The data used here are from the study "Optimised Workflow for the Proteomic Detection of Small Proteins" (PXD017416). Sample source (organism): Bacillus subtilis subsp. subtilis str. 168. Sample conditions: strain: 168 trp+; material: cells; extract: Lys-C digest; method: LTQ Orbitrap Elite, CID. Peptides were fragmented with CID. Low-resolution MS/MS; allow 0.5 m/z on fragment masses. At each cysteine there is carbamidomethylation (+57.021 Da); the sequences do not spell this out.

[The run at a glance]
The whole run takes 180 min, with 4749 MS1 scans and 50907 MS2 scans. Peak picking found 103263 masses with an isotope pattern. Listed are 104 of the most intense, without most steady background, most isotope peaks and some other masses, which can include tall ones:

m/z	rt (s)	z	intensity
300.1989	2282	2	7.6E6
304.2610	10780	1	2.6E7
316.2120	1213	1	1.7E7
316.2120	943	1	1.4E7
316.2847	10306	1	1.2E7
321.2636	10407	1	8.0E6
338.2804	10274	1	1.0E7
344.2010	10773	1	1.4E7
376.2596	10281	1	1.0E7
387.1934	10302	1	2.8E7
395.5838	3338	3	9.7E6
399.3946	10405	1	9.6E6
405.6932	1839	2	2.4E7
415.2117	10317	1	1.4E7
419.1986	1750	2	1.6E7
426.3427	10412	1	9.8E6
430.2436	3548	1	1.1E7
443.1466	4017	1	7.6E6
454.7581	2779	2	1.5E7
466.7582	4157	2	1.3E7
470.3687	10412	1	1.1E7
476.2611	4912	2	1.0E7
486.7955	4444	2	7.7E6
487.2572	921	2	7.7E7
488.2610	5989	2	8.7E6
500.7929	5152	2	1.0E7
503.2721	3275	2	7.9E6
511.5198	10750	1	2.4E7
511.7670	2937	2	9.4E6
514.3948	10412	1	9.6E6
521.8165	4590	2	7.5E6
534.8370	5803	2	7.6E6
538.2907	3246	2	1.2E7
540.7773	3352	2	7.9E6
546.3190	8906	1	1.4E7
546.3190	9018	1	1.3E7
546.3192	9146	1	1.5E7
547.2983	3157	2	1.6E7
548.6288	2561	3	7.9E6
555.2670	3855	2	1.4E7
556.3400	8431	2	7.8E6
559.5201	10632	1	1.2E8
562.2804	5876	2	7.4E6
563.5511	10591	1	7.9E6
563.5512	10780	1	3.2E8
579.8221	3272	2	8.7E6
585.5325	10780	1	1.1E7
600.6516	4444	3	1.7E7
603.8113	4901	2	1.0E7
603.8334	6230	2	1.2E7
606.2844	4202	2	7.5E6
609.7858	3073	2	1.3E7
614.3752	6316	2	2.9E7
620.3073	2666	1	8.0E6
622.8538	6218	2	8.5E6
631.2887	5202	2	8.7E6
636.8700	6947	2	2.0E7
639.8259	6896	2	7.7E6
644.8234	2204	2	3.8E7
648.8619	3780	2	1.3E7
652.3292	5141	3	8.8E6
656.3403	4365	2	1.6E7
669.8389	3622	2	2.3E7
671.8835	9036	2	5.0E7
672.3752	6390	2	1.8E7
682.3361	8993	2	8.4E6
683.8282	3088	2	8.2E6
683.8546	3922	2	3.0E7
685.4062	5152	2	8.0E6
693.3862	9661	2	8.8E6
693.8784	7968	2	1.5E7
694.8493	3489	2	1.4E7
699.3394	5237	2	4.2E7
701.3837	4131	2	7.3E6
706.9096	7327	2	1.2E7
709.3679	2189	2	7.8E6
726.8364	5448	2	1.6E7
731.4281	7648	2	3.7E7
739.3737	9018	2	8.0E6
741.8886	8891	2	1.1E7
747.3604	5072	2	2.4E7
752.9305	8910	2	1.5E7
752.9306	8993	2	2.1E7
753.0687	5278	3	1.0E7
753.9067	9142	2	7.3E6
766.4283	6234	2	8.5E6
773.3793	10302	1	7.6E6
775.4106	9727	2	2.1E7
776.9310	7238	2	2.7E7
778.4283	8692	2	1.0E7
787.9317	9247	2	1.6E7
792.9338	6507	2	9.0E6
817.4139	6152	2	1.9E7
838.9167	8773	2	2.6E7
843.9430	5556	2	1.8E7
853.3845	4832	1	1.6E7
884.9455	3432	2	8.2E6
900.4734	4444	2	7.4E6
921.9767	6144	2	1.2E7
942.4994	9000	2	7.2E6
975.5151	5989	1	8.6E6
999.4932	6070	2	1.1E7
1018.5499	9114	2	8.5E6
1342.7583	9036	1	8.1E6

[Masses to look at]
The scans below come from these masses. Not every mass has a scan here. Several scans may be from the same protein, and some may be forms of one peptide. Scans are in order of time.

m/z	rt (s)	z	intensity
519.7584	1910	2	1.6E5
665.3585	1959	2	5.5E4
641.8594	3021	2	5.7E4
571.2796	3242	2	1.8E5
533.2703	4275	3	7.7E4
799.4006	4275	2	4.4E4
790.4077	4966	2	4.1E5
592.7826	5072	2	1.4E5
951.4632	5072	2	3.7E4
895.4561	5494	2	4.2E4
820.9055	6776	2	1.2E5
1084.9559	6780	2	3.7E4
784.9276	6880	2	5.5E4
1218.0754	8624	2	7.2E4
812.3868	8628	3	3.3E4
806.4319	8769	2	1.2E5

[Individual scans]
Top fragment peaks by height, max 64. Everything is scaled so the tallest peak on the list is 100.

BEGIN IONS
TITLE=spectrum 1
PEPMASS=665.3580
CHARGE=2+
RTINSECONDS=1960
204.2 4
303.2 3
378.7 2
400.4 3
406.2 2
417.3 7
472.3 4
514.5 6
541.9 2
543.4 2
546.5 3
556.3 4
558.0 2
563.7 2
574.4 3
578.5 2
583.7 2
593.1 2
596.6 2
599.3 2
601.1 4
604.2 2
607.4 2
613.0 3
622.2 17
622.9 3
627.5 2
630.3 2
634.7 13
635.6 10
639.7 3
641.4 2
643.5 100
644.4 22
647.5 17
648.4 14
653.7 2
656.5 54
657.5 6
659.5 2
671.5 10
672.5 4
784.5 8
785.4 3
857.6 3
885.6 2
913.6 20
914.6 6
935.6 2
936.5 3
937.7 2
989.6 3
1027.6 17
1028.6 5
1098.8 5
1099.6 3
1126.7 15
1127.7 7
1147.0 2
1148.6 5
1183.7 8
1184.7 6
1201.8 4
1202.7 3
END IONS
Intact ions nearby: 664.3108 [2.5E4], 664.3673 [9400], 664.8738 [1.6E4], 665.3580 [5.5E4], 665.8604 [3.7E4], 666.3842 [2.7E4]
Best candidate: AIRTNDIENVGK
Match confidence: 99%
Fragment assignments:
| m/z | ion |
|---|---|
| 204.2 | y2 |
| 303.2 | y3 |
| 400.4 | y4-NH3 |
| 417.3 | y4 |
| 546.5 | y5 |
| 556.3 | b5 |
| 641.4 | y6-H2O |
| 656.5 | precursor-H2O++ |
| 671.5 | b6 |
| 672.5 | b6 isotope |
| 784.5 | b7 |
| 785.4 | b7 isotope |
| 913.6 | b8 |
| 914.6 | b8 isotope |
| 989.6 | y9 |
| 1027.6 | b9 |
| 1028.6 | b9 isotope |
| 1098.8 | a10 |
| 1126.7 | b10 |
| 1183.7 | b11 |
| 1184.7 | b11 isotope |

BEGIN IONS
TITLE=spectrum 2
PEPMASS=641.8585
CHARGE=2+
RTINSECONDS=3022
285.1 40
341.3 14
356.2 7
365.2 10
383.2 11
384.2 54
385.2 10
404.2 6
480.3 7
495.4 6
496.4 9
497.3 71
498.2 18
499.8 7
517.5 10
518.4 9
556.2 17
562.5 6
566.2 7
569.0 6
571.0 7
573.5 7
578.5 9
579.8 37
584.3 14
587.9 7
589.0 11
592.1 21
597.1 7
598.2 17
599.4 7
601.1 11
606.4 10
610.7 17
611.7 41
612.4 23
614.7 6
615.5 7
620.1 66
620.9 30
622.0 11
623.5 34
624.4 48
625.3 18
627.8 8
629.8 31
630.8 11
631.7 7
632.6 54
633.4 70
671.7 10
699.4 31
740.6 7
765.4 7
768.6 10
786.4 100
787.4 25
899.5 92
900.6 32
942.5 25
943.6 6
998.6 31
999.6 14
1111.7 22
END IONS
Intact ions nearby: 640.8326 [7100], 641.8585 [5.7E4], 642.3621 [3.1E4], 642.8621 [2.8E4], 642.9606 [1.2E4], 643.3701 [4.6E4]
Best candidate: (+43.01)-QIVISSDRPPK
Match confidence: 90%
Fragment assignments:
| m/z | ion |
|---|---|
| 285.1 | b2 |
| 341.3 | y3 |
| 356.2 | a3 |
| 384.2 | b3 |
| 385.2 | b3 isotope |
| 497.3 | y4 or b4 |
| 499.8 | y9++ |
| 584.3 | b5 |
| 612.4 | y5 |
| 632.6 | precursor-H2O++ |
| 699.4 | y6 |
| 786.4 | y7 |
| 787.4 | y7 isotope |
| 899.5 | y8 |
| 900.6 | y8 isotope |
| 942.5 | b8 |
| 943.6 | b8 isotope |
| 998.6 | y9 |
| 999.6 | y9 isotope |
| 1111.7 | y10 |

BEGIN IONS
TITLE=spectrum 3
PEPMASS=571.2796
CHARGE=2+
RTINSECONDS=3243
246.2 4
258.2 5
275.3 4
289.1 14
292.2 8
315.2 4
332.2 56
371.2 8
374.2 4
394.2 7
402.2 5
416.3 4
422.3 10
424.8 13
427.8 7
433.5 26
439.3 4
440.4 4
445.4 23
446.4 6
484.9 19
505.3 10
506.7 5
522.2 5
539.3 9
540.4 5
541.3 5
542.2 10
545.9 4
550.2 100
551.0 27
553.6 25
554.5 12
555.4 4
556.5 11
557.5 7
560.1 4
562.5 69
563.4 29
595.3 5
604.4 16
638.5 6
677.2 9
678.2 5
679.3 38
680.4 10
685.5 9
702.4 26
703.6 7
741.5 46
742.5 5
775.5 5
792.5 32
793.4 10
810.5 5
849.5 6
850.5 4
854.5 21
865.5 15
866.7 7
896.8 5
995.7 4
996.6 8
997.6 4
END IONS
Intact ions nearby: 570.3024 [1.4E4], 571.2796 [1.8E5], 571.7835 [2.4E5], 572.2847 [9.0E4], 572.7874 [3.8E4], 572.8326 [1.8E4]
Best candidate: EFYQEIGQK
Match confidence: 99%
Fragment assignments:
| m/z | ion |
|---|---|
| 258.2 | y2-NH3 |
| 275.3 | y2 |
| 315.2 | y3-NH3 |
| 332.2 | y3 |
| 422.3 | b3-H2O |
| 433.5 | y7++ |
| 440.4 | b3 |
| 445.4 | y4 |
| 446.4 | y4 isotope |
| 550.2 | b4-H2O |
| 562.5 | precursor-H2O++ |
| 679.3 | b5-H2O |
| 680.4 | b5-H2O isotope |
| 685.5 | y6-NH3 |
| 702.4 | y6 |
| 703.6 | y6 isotope |
| 792.5 | b6-H2O |
| 810.5 | b6 |
| 849.5 | b7-H2O |
| 865.5 | y7 |
| 866.7 | y7 isotope |

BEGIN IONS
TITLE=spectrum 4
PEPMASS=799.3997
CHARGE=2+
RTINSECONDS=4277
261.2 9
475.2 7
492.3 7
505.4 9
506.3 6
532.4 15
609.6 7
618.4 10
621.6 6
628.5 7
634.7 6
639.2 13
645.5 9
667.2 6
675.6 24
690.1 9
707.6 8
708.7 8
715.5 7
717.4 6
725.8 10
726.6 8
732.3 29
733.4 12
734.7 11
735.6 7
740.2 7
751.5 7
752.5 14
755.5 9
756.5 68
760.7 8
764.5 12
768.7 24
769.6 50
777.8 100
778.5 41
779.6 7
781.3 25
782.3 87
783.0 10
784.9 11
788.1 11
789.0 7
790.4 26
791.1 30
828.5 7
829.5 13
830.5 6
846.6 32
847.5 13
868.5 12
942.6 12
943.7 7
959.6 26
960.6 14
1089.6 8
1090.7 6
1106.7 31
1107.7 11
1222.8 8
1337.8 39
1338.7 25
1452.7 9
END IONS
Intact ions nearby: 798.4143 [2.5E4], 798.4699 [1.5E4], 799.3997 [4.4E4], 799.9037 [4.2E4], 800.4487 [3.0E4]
Best candidate: FTNEFINSIRDNK
Match confidence: 99%
Fragment assignments:
| m/z | ion |
|---|---|
| 261.2 | y2 |
| 475.2 | b4-NH3 |
| 492.3 | b4 |
| 532.4 | y4 |
| 609.6 | y10-H2O++ |
| 618.4 | y10++ |
| 628.5 | y5-NH3 |
| 645.5 | y5 |
| 675.6 | y11++ |
| 715.5 | y6-NH3 |
| 752.5 | b6 |
| 790.4 | precursor-H2O++ |
| 828.5 | y7-H2O |
| 829.5 | y7-NH3 |
| 830.5 | y7-NH3 isotope |
| 846.6 | y7 |
| 847.5 | y7 isotope |
| 942.6 | y8-NH3 |
| 943.7 | y8-NH3 isotope |
| 959.6 | y8 |
| 960.6 | y8 isotope |
| 1089.6 | y9-NH3 |
| 1090.7 | y9-NH3 isotope |
| 1106.7 | y9 |
| 1107.7 | y9 isotope |
| 1222.8 | b10 |
| 1337.8 | b11 |
| 1338.7 | b11 isotope |

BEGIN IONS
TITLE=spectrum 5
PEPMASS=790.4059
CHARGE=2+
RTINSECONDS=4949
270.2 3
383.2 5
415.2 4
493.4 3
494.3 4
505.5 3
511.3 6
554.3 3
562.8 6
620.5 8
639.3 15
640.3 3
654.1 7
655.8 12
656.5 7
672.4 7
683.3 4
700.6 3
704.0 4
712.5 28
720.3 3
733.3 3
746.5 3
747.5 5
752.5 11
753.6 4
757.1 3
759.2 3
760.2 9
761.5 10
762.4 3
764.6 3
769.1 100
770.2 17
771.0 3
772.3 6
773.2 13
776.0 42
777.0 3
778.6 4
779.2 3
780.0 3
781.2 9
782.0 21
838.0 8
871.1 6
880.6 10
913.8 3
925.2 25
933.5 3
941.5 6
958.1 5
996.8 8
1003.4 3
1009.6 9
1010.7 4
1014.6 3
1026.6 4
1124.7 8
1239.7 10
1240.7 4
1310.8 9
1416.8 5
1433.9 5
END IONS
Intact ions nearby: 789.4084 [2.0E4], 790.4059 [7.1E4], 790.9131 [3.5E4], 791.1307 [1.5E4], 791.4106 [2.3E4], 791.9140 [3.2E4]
Best candidate: (+43.01)-LLADDEQLQQHVK
Match confidence: 85%
Fragment assignments:
| m/z | ion |
|---|---|
| 270.2 | b2 |
| 383.2 | y3 |
| 493.4 | y4-H2O |
| 494.3 | y4-NH3 |
| 505.5 | y8++ |
| 511.3 | y4 |
| 620.5 | y10++ |
| 639.3 | y5 |
| 640.3 | y5 isotope |
| 655.8 | y11++ |
| 672.4 | a6 |
| 712.5 | y12++ |
| 752.5 | y6 |
| 753.6 | y6 isotope |
| 781.2 | precursor-H2O++ |
| 880.6 | y7 |
| 941.5 | b8 |
| 1009.6 | y8 |
| 1010.7 | y8 isotope |
| 1124.7 | y9 |
| 1239.7 | y10 |
| 1240.7 | y10 isotope |
| 1310.8 | y11 |
| 1416.8 | b12-NH3 |
| 1433.9 | b12 |

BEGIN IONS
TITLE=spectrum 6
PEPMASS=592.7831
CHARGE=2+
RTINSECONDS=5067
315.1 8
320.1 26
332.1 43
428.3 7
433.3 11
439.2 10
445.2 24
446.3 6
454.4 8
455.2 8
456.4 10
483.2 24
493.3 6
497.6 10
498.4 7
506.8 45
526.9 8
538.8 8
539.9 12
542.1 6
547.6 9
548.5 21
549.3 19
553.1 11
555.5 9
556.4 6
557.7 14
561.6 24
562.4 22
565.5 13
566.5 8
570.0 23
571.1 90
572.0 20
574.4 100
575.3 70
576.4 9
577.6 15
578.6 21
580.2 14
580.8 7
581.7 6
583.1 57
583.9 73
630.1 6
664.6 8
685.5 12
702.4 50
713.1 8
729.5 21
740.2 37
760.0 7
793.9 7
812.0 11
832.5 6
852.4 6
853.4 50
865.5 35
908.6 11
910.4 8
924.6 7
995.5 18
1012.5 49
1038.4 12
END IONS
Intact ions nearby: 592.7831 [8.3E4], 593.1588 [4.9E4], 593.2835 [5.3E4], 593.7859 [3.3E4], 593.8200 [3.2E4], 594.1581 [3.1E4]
Compared with scan 3, this peptide measures about 43.01 Da heavier. Shared peaks include scan 3's y3, y4, y6, y7 and y7++. Shifted by that mass: that scan's b3 to 483.2, b6 to 853.4.
Best candidate: (+43.01)-EFYQEIGQK
Match confidence: 90%
Fragment assignments:
| m/z | ion |
|---|---|
| 315.1 | y3-NH3 |
| 320.1 | b2 |
| 332.1 | y3 |
| 428.3 | y4-NH3 |
| 433.3 | y7++ |
| 445.2 | y4 |
| 446.3 | y4 isotope |
| 455.2 | a3 |
| 483.2 | b3 |
| 506.8 | y8++ |
| 574.4 | y5 |
| 583.9 | precursor-H2O++ |
| 702.4 | y6 |
| 740.2 | b5 |
| 853.4 | b6 |
| 865.5 | y7 |
| 910.4 | b7 |
| 995.5 | y8-NH3 |
| 1012.5 | y8 |
| 1038.4 | b8 |

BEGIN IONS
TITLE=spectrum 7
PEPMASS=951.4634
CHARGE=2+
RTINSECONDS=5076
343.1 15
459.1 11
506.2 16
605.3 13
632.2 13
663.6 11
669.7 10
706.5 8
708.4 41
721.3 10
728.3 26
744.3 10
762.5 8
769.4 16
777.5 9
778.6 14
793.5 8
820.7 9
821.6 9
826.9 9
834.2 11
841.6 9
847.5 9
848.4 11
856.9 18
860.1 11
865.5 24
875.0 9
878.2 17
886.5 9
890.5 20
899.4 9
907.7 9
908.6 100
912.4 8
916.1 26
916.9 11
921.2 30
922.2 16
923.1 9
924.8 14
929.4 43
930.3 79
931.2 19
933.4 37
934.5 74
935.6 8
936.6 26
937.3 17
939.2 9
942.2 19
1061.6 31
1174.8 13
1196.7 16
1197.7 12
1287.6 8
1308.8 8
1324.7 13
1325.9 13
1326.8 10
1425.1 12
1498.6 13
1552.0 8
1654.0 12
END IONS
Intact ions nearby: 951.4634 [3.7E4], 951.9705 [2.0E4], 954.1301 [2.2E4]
Best candidate: (+43.01)-EINSQLLNGQSEAAAGKE
Match confidence: 85%
Fragment assignments:
| m/z | ion |
|---|---|
| 459.1 | a4 |
| 708.4 | y14++ |
| 728.3 | b6 |
| 744.3 | y8-H2O |
| 762.5 | y8 |
| 841.6 | b7 |
| 865.5 | y17++ |
| 890.5 | y9 |
| 1061.6 | y11 |
| 1174.8 | y12 |
| 1287.6 | y13 |
| 1498.6 | b14 |
| 1552.0 | b15-H2O |

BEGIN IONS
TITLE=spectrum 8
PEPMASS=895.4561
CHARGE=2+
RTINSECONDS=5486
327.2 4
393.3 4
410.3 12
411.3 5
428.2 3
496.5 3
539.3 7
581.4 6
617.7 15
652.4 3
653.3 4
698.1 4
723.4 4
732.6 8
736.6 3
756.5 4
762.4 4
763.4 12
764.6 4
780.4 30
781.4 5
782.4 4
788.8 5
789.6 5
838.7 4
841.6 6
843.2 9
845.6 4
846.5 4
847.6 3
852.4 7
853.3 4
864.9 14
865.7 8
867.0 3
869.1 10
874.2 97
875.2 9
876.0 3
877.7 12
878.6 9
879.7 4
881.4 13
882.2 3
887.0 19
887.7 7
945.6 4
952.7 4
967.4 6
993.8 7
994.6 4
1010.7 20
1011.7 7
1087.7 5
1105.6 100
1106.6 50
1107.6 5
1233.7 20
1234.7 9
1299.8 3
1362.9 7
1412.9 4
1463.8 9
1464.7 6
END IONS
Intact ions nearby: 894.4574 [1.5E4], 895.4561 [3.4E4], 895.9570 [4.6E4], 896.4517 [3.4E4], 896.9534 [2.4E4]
Best candidate: (+43.01)-GLLTEKPLDQASESMK
Match confidence: 80%
Fragment assignments:
| m/z | ion |
|---|---|
| 327.2 | b3 |
| 410.3 | b4-H2O |
| 428.2 | b4 |
| 581.4 | y5 |
| 617.7 | y11++ |
| 652.4 | y6 |
| 732.6 | y13++ |
| 762.4 | y7-H2O |
| 763.4 | y7-NH3 |
| 780.4 | y7 |
| 781.4 | y7 isotope |
| 845.6 | y15++ |
| 877.7 | b8-H2O |
| 993.8 | b9-NH3 |
| 994.6 | b9-NH3 isotope |
| 1010.7 | b9 |
| 1011.7 | b9 isotope |
| 1105.6 | y10 |
| 1106.6 | y10 isotope |
| 1233.7 | y11 |
| 1234.7 | y11 isotope |
| 1463.8 | y13 |
| 1464.7 | y13 isotope |

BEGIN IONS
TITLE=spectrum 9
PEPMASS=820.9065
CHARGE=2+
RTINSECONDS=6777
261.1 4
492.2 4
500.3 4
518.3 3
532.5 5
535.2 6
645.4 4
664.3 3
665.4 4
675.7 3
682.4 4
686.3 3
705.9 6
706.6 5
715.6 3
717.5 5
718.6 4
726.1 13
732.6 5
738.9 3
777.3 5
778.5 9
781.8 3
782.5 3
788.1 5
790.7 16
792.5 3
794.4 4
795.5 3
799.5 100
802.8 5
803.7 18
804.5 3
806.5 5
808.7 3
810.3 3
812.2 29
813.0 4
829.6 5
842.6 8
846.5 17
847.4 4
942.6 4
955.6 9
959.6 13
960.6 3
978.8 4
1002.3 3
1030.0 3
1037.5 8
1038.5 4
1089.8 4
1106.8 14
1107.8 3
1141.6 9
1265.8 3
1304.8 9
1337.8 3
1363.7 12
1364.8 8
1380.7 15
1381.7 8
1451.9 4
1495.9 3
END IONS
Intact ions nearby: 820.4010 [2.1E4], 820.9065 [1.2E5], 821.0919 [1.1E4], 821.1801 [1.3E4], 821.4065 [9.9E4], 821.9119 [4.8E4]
Relative to scan 4, the neutral mass is about 43.01 Da heavier. The peaks in common include scan 4's y2, y4, y5, y7, y8 and y9. Moved by the same mass: that scan's b4 to 535.2, b6 to 795.5, b10 to 1265.8, b11 to 1380.7.
Best candidate: (+43.01)-FTNEFINSIRDNK
Match confidence: 80%
Fragment assignments:
| m/z | ion |
|---|---|
| 261.1 | y2 |
| 518.3 | b4-NH3 |
| 532.5 | y4 |
| 535.2 | b4 |
| 645.4 | y5 |
| 664.3 | b5-H2O |
| 665.4 | b5-NH3 |
| 682.4 | b5 |
| 726.1 | y12++ |
| 732.6 | y6 |
| 778.5 | b6-NH3 |
| 795.5 | b6 |
| 812.2 | precursor-H2O++ |
| 846.5 | y7 |
| 847.4 | y7 isotope |
| 942.6 | y8-NH3 |
| 959.6 | y8 |
| 960.6 | y8 isotope |
| 1106.8 | y9 |
| 1107.8 | y9 isotope |
| 1265.8 | b10 |
| 1363.7 | b11-NH3 |
| 1364.8 | b11-NH3 isotope |
| 1380.7 | b11 |
| 1381.7 | b11 isotope |

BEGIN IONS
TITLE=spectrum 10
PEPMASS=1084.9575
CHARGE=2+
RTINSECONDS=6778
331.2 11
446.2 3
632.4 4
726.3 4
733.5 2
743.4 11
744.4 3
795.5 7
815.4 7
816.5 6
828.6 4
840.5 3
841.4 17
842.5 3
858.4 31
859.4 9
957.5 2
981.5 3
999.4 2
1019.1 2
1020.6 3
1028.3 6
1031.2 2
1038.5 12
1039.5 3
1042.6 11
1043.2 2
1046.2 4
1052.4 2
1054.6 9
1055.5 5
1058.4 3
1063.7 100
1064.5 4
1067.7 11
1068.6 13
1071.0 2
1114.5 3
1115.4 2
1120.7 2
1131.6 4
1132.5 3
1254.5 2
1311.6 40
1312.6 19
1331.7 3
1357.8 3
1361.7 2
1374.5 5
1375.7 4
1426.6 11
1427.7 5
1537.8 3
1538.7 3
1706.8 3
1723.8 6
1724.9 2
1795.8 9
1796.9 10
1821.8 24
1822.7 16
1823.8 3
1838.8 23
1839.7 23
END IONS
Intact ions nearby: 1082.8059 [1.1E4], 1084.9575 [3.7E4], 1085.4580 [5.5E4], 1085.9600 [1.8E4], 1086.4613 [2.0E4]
Best candidate: (+43.01)-AGNRWDDGSEGWYWDPSK
Match confidence: 85%
Fragment assignments:
| m/z | ion |
|---|---|
| 331.2 | y3 |
| 446.2 | y4 |
| 632.4 | y5 |
| 726.3 | b6-NH3 |
| 743.4 | b6 |
| 744.4 | b6 isotope |
| 795.5 | y6 |
| 840.5 | b7-H2O |
| 841.4 | b7-NH3 |
| 842.5 | b7-NH3 isotope |
| 858.4 | b7 |
| 859.4 | b7 isotope |
| 981.5 | y7 |
| 999.4 | y16++ |
| 1020.6 | y8-H2O |
| 1038.5 | y8 |
| 1039.5 | y8 isotope |
| 1114.5 | b10-NH3 |
| 1115.4 | b10-NH3 isotope |
| 1131.6 | b10 |
| 1132.5 | b10 isotope |
| 1254.5 | y10 |
| 1311.6 | y11 |
| 1312.6 | y11 isotope |
| 1374.5 | b12 |
| 1375.7 | b12 isotope |
| 1426.6 | y12 |
| 1427.7 | y12 isotope |
| 1537.8 | b13 |
| 1538.7 | b13 isotope |
| 1706.8 | b14-NH3 |
| 1723.8 | b14 |
| 1724.9 | b14 isotope |
| 1821.8 | b15-NH3 |
| 1822.7 | b15-NH3 isotope |
| 1838.8 | b15 |
| 1839.7 | b15 isotope |

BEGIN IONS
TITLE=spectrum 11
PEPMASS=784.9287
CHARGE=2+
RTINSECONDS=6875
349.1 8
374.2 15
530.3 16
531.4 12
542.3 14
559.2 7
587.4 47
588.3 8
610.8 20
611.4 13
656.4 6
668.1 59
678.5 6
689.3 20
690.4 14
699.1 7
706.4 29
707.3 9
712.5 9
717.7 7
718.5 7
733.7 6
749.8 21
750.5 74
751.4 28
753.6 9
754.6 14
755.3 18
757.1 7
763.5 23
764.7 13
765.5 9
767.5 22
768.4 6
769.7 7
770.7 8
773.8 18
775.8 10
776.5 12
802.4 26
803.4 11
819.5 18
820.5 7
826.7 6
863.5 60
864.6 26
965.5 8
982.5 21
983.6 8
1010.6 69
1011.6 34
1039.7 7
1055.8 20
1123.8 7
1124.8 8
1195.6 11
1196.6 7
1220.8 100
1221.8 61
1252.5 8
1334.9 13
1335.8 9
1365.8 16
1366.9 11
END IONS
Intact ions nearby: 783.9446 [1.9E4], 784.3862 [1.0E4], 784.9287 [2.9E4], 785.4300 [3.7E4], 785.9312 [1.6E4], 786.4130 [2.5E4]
Best candidate: AYNPLFIYGGVGLGK
Match confidence: 99%
Fragment assignments:
| m/z | ion |
|---|---|
| 349.1 | b3 |
| 374.2 | y4 |
| 530.3 | y6 |
| 542.3 | b5-NH3 |
| 559.2 | b5 |
| 587.4 | y7 |
| 588.3 | y7 isotope |
| 668.1 | y13++ |
| 678.5 | a6 |
| 689.3 | b6-NH3 |
| 706.4 | b6 |
| 707.3 | b6 isotope |
| 750.5 | y8 |
| 751.4 | y8 isotope |
| 775.8 | precursor-H2O++ |
| 802.4 | b7-NH3 |
| 803.4 | b7-NH3 isotope |
| 819.5 | b7 |
| 820.5 | b7 isotope |
| 863.5 | y9 |
| 864.6 | y9 isotope |
| 965.5 | b8-NH3 |
| 982.5 | b8 |
| 983.6 | b8 isotope |
| 1010.6 | y10 |
| 1011.6 | y10 isotope |
| 1039.7 | b9 |
| 1123.8 | y11 |
| 1195.6 | b11 |
| 1196.6 | b11 isotope |
| 1220.8 | y12 |
| 1221.8 | y12 isotope |
| 1334.9 | y13 |
| 1335.8 | y13 isotope |
| 1365.8 | b13 |
| 1366.9 | b13 isotope |

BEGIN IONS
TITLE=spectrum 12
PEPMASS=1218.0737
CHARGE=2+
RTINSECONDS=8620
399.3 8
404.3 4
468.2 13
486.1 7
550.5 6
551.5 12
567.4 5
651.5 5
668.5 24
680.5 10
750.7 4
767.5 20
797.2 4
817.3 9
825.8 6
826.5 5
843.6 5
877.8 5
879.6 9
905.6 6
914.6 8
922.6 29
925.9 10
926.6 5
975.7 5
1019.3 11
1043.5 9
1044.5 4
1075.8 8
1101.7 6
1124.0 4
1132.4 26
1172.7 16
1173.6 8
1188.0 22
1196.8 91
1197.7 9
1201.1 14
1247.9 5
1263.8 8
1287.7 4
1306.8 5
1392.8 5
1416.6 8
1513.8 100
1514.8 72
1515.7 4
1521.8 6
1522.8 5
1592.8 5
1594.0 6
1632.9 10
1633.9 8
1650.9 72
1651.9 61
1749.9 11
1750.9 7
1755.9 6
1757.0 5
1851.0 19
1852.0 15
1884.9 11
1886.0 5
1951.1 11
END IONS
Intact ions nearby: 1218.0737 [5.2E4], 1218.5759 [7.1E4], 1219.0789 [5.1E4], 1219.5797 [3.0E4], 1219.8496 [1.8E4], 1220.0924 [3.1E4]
Best candidate: (+43.01)-ELLSVTVHPEDEEAYEFWAK
Match confidence: 85%
Fragment assignments:
| m/z | ion |
|---|---|
| 399.3 | b3 |
| 404.3 | y3 |
| 551.5 | y4 |
| 567.4 | b5-H2O |
| 668.5 | b6-H2O |
| 680.5 | y5 |
| 767.5 | b7-H2O |
| 826.5 | y6-NH3 |
| 843.6 | y6 |
| 905.6 | b8-NH3 |
| 914.6 | y7 |
| 922.6 | b8 |
| 975.7 | y16++ |
| 1019.3 | y17++ |
| 1043.5 | y8 |
| 1044.5 | y8 isotope |
| 1075.8 | y18++ |
| 1132.4 | y19++ |
| 1172.7 | y9 |
| 1173.6 | y9 isotope |
| 1263.8 | b11 |
| 1287.7 | y10 |
| 1392.8 | b12 |
| 1416.6 | y11 |
| 1513.8 | y12 |
| 1514.8 | y12 isotope |
| 1521.8 | b13 |
| 1522.8 | b13 isotope |
| 1592.8 | b14 |
| 1594.0 | b14 isotope |
| 1632.9 | y13-H2O |
| 1650.9 | y13 |
| 1651.9 | y13 isotope |
| 1749.9 | y14 |
| 1750.9 | y14 isotope |
| 1755.9 | b15 |
| 1757.0 | b15 isotope |
| 1851.0 | y15 |
| 1852.0 | y15 isotope |
| 1884.9 | b16 |
| 1886.0 | b16 isotope |

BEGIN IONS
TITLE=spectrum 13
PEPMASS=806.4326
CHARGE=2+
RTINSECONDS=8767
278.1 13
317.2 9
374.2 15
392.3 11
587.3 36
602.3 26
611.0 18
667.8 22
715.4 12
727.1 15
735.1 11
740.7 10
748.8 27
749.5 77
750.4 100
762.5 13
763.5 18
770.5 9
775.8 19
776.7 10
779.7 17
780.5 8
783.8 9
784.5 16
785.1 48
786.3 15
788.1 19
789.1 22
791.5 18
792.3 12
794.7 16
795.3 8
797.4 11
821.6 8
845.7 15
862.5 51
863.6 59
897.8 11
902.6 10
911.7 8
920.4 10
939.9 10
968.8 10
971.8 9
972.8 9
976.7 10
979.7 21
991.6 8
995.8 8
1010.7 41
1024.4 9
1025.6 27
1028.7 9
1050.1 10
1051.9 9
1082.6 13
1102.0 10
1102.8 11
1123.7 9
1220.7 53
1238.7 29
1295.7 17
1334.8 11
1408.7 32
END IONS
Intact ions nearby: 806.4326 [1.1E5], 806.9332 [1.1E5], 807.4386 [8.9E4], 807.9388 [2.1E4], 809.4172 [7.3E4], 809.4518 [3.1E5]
Relative to scan 11, the neutral mass is about 43.01 Da heavier. Shared peaks include scan 11's y7, y8, y9, y10, y11, y12 and y13. Moved by the same mass: scan 11's b3 to 392.3, b5 to 602.3, b7 to 862.5, b8 to 1025.6, b9 to 1082.6.
Best candidate: (+43.01)-AYNPLFIYGGVGLGK
Match confidence: 90%
Fragment assignments:
| m/z | ion |
|---|---|
| 278.1 | b2 |
| 317.2 | y3 |
| 374.2 | y4 or b3-H2O |
| 392.3 | b3 |
| 587.3 | y7 |
| 602.3 | b5 |
| 611.0 | y12++ |
| 749.5 | b6 or y14++ |
| 750.4 | y8 |
| 797.4 | precursor-H2O++ |
| 862.5 | b7 |
| 863.6 | y9 |
| 1010.7 | y10 |
| 1025.6 | b8 |
| 1082.6 | b9 |
| 1123.7 | y11 |
| 1220.7 | y12 |
| 1238.7 | b11 |
| 1295.7 | b12 |
| 1334.8 | y13 |
| 1408.7 | b13 |

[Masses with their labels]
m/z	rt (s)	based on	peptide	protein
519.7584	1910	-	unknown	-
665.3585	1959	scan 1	AIRTNDIENVGK	alaS
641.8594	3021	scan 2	(+43.01)-QIVISSDRPPK	dnaA
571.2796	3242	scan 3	EFYQEIGQK	gsiB
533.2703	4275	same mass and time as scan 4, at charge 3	FTNEFINSIRDNK	dnaA
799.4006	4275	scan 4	FTNEFINSIRDNK	dnaA
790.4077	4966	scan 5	(+43.01)-LLADDEQLQQHVK	dnaA
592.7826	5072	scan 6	(+43.01)-EFYQEIGQK	gsiB
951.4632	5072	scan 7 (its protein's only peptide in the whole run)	(+43.01)-EINSQLLNGQSEAAAGKE	aimA (rests on one peptide)
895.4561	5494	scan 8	(+43.01)-GLLTEKPLDQASESMK (uncertain)	yqkF, if the peptide is right
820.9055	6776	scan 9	(+43.01)-FTNEFINSIRDNK (uncertain)	dnaA, if the peptide is right
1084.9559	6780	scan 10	(+43.01)-AGNRWDDGSEGWYWDPSK	yqkF
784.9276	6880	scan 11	AYNPLFIYGGVGLGK	dnaA
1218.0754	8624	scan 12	(+43.01)-ELLSVTVHPEDEEAYEFWAK	alaS
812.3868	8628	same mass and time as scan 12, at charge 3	(+43.01)-ELLSVTVHPEDEEAYEFWAK	alaS
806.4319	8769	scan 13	(+43.01)-AYNPLFIYGGVGLGK	dnaA

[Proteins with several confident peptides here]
- Scans 1 and 12: 2 peptides of Alanine--tRNA ligase (alaS, O34526). These scans cover residues 69-80 and 123-142 of its 878 residues.
- Scans 2, 4, 5, 11 and 13: 4 peptides of Chromosomal replication initiator protein DnaA (dnaA, P05648). These scans cover residues 143-157, 185-197, 242-252 and 427-439 of its 446 residues. Scan 9 may belong here too.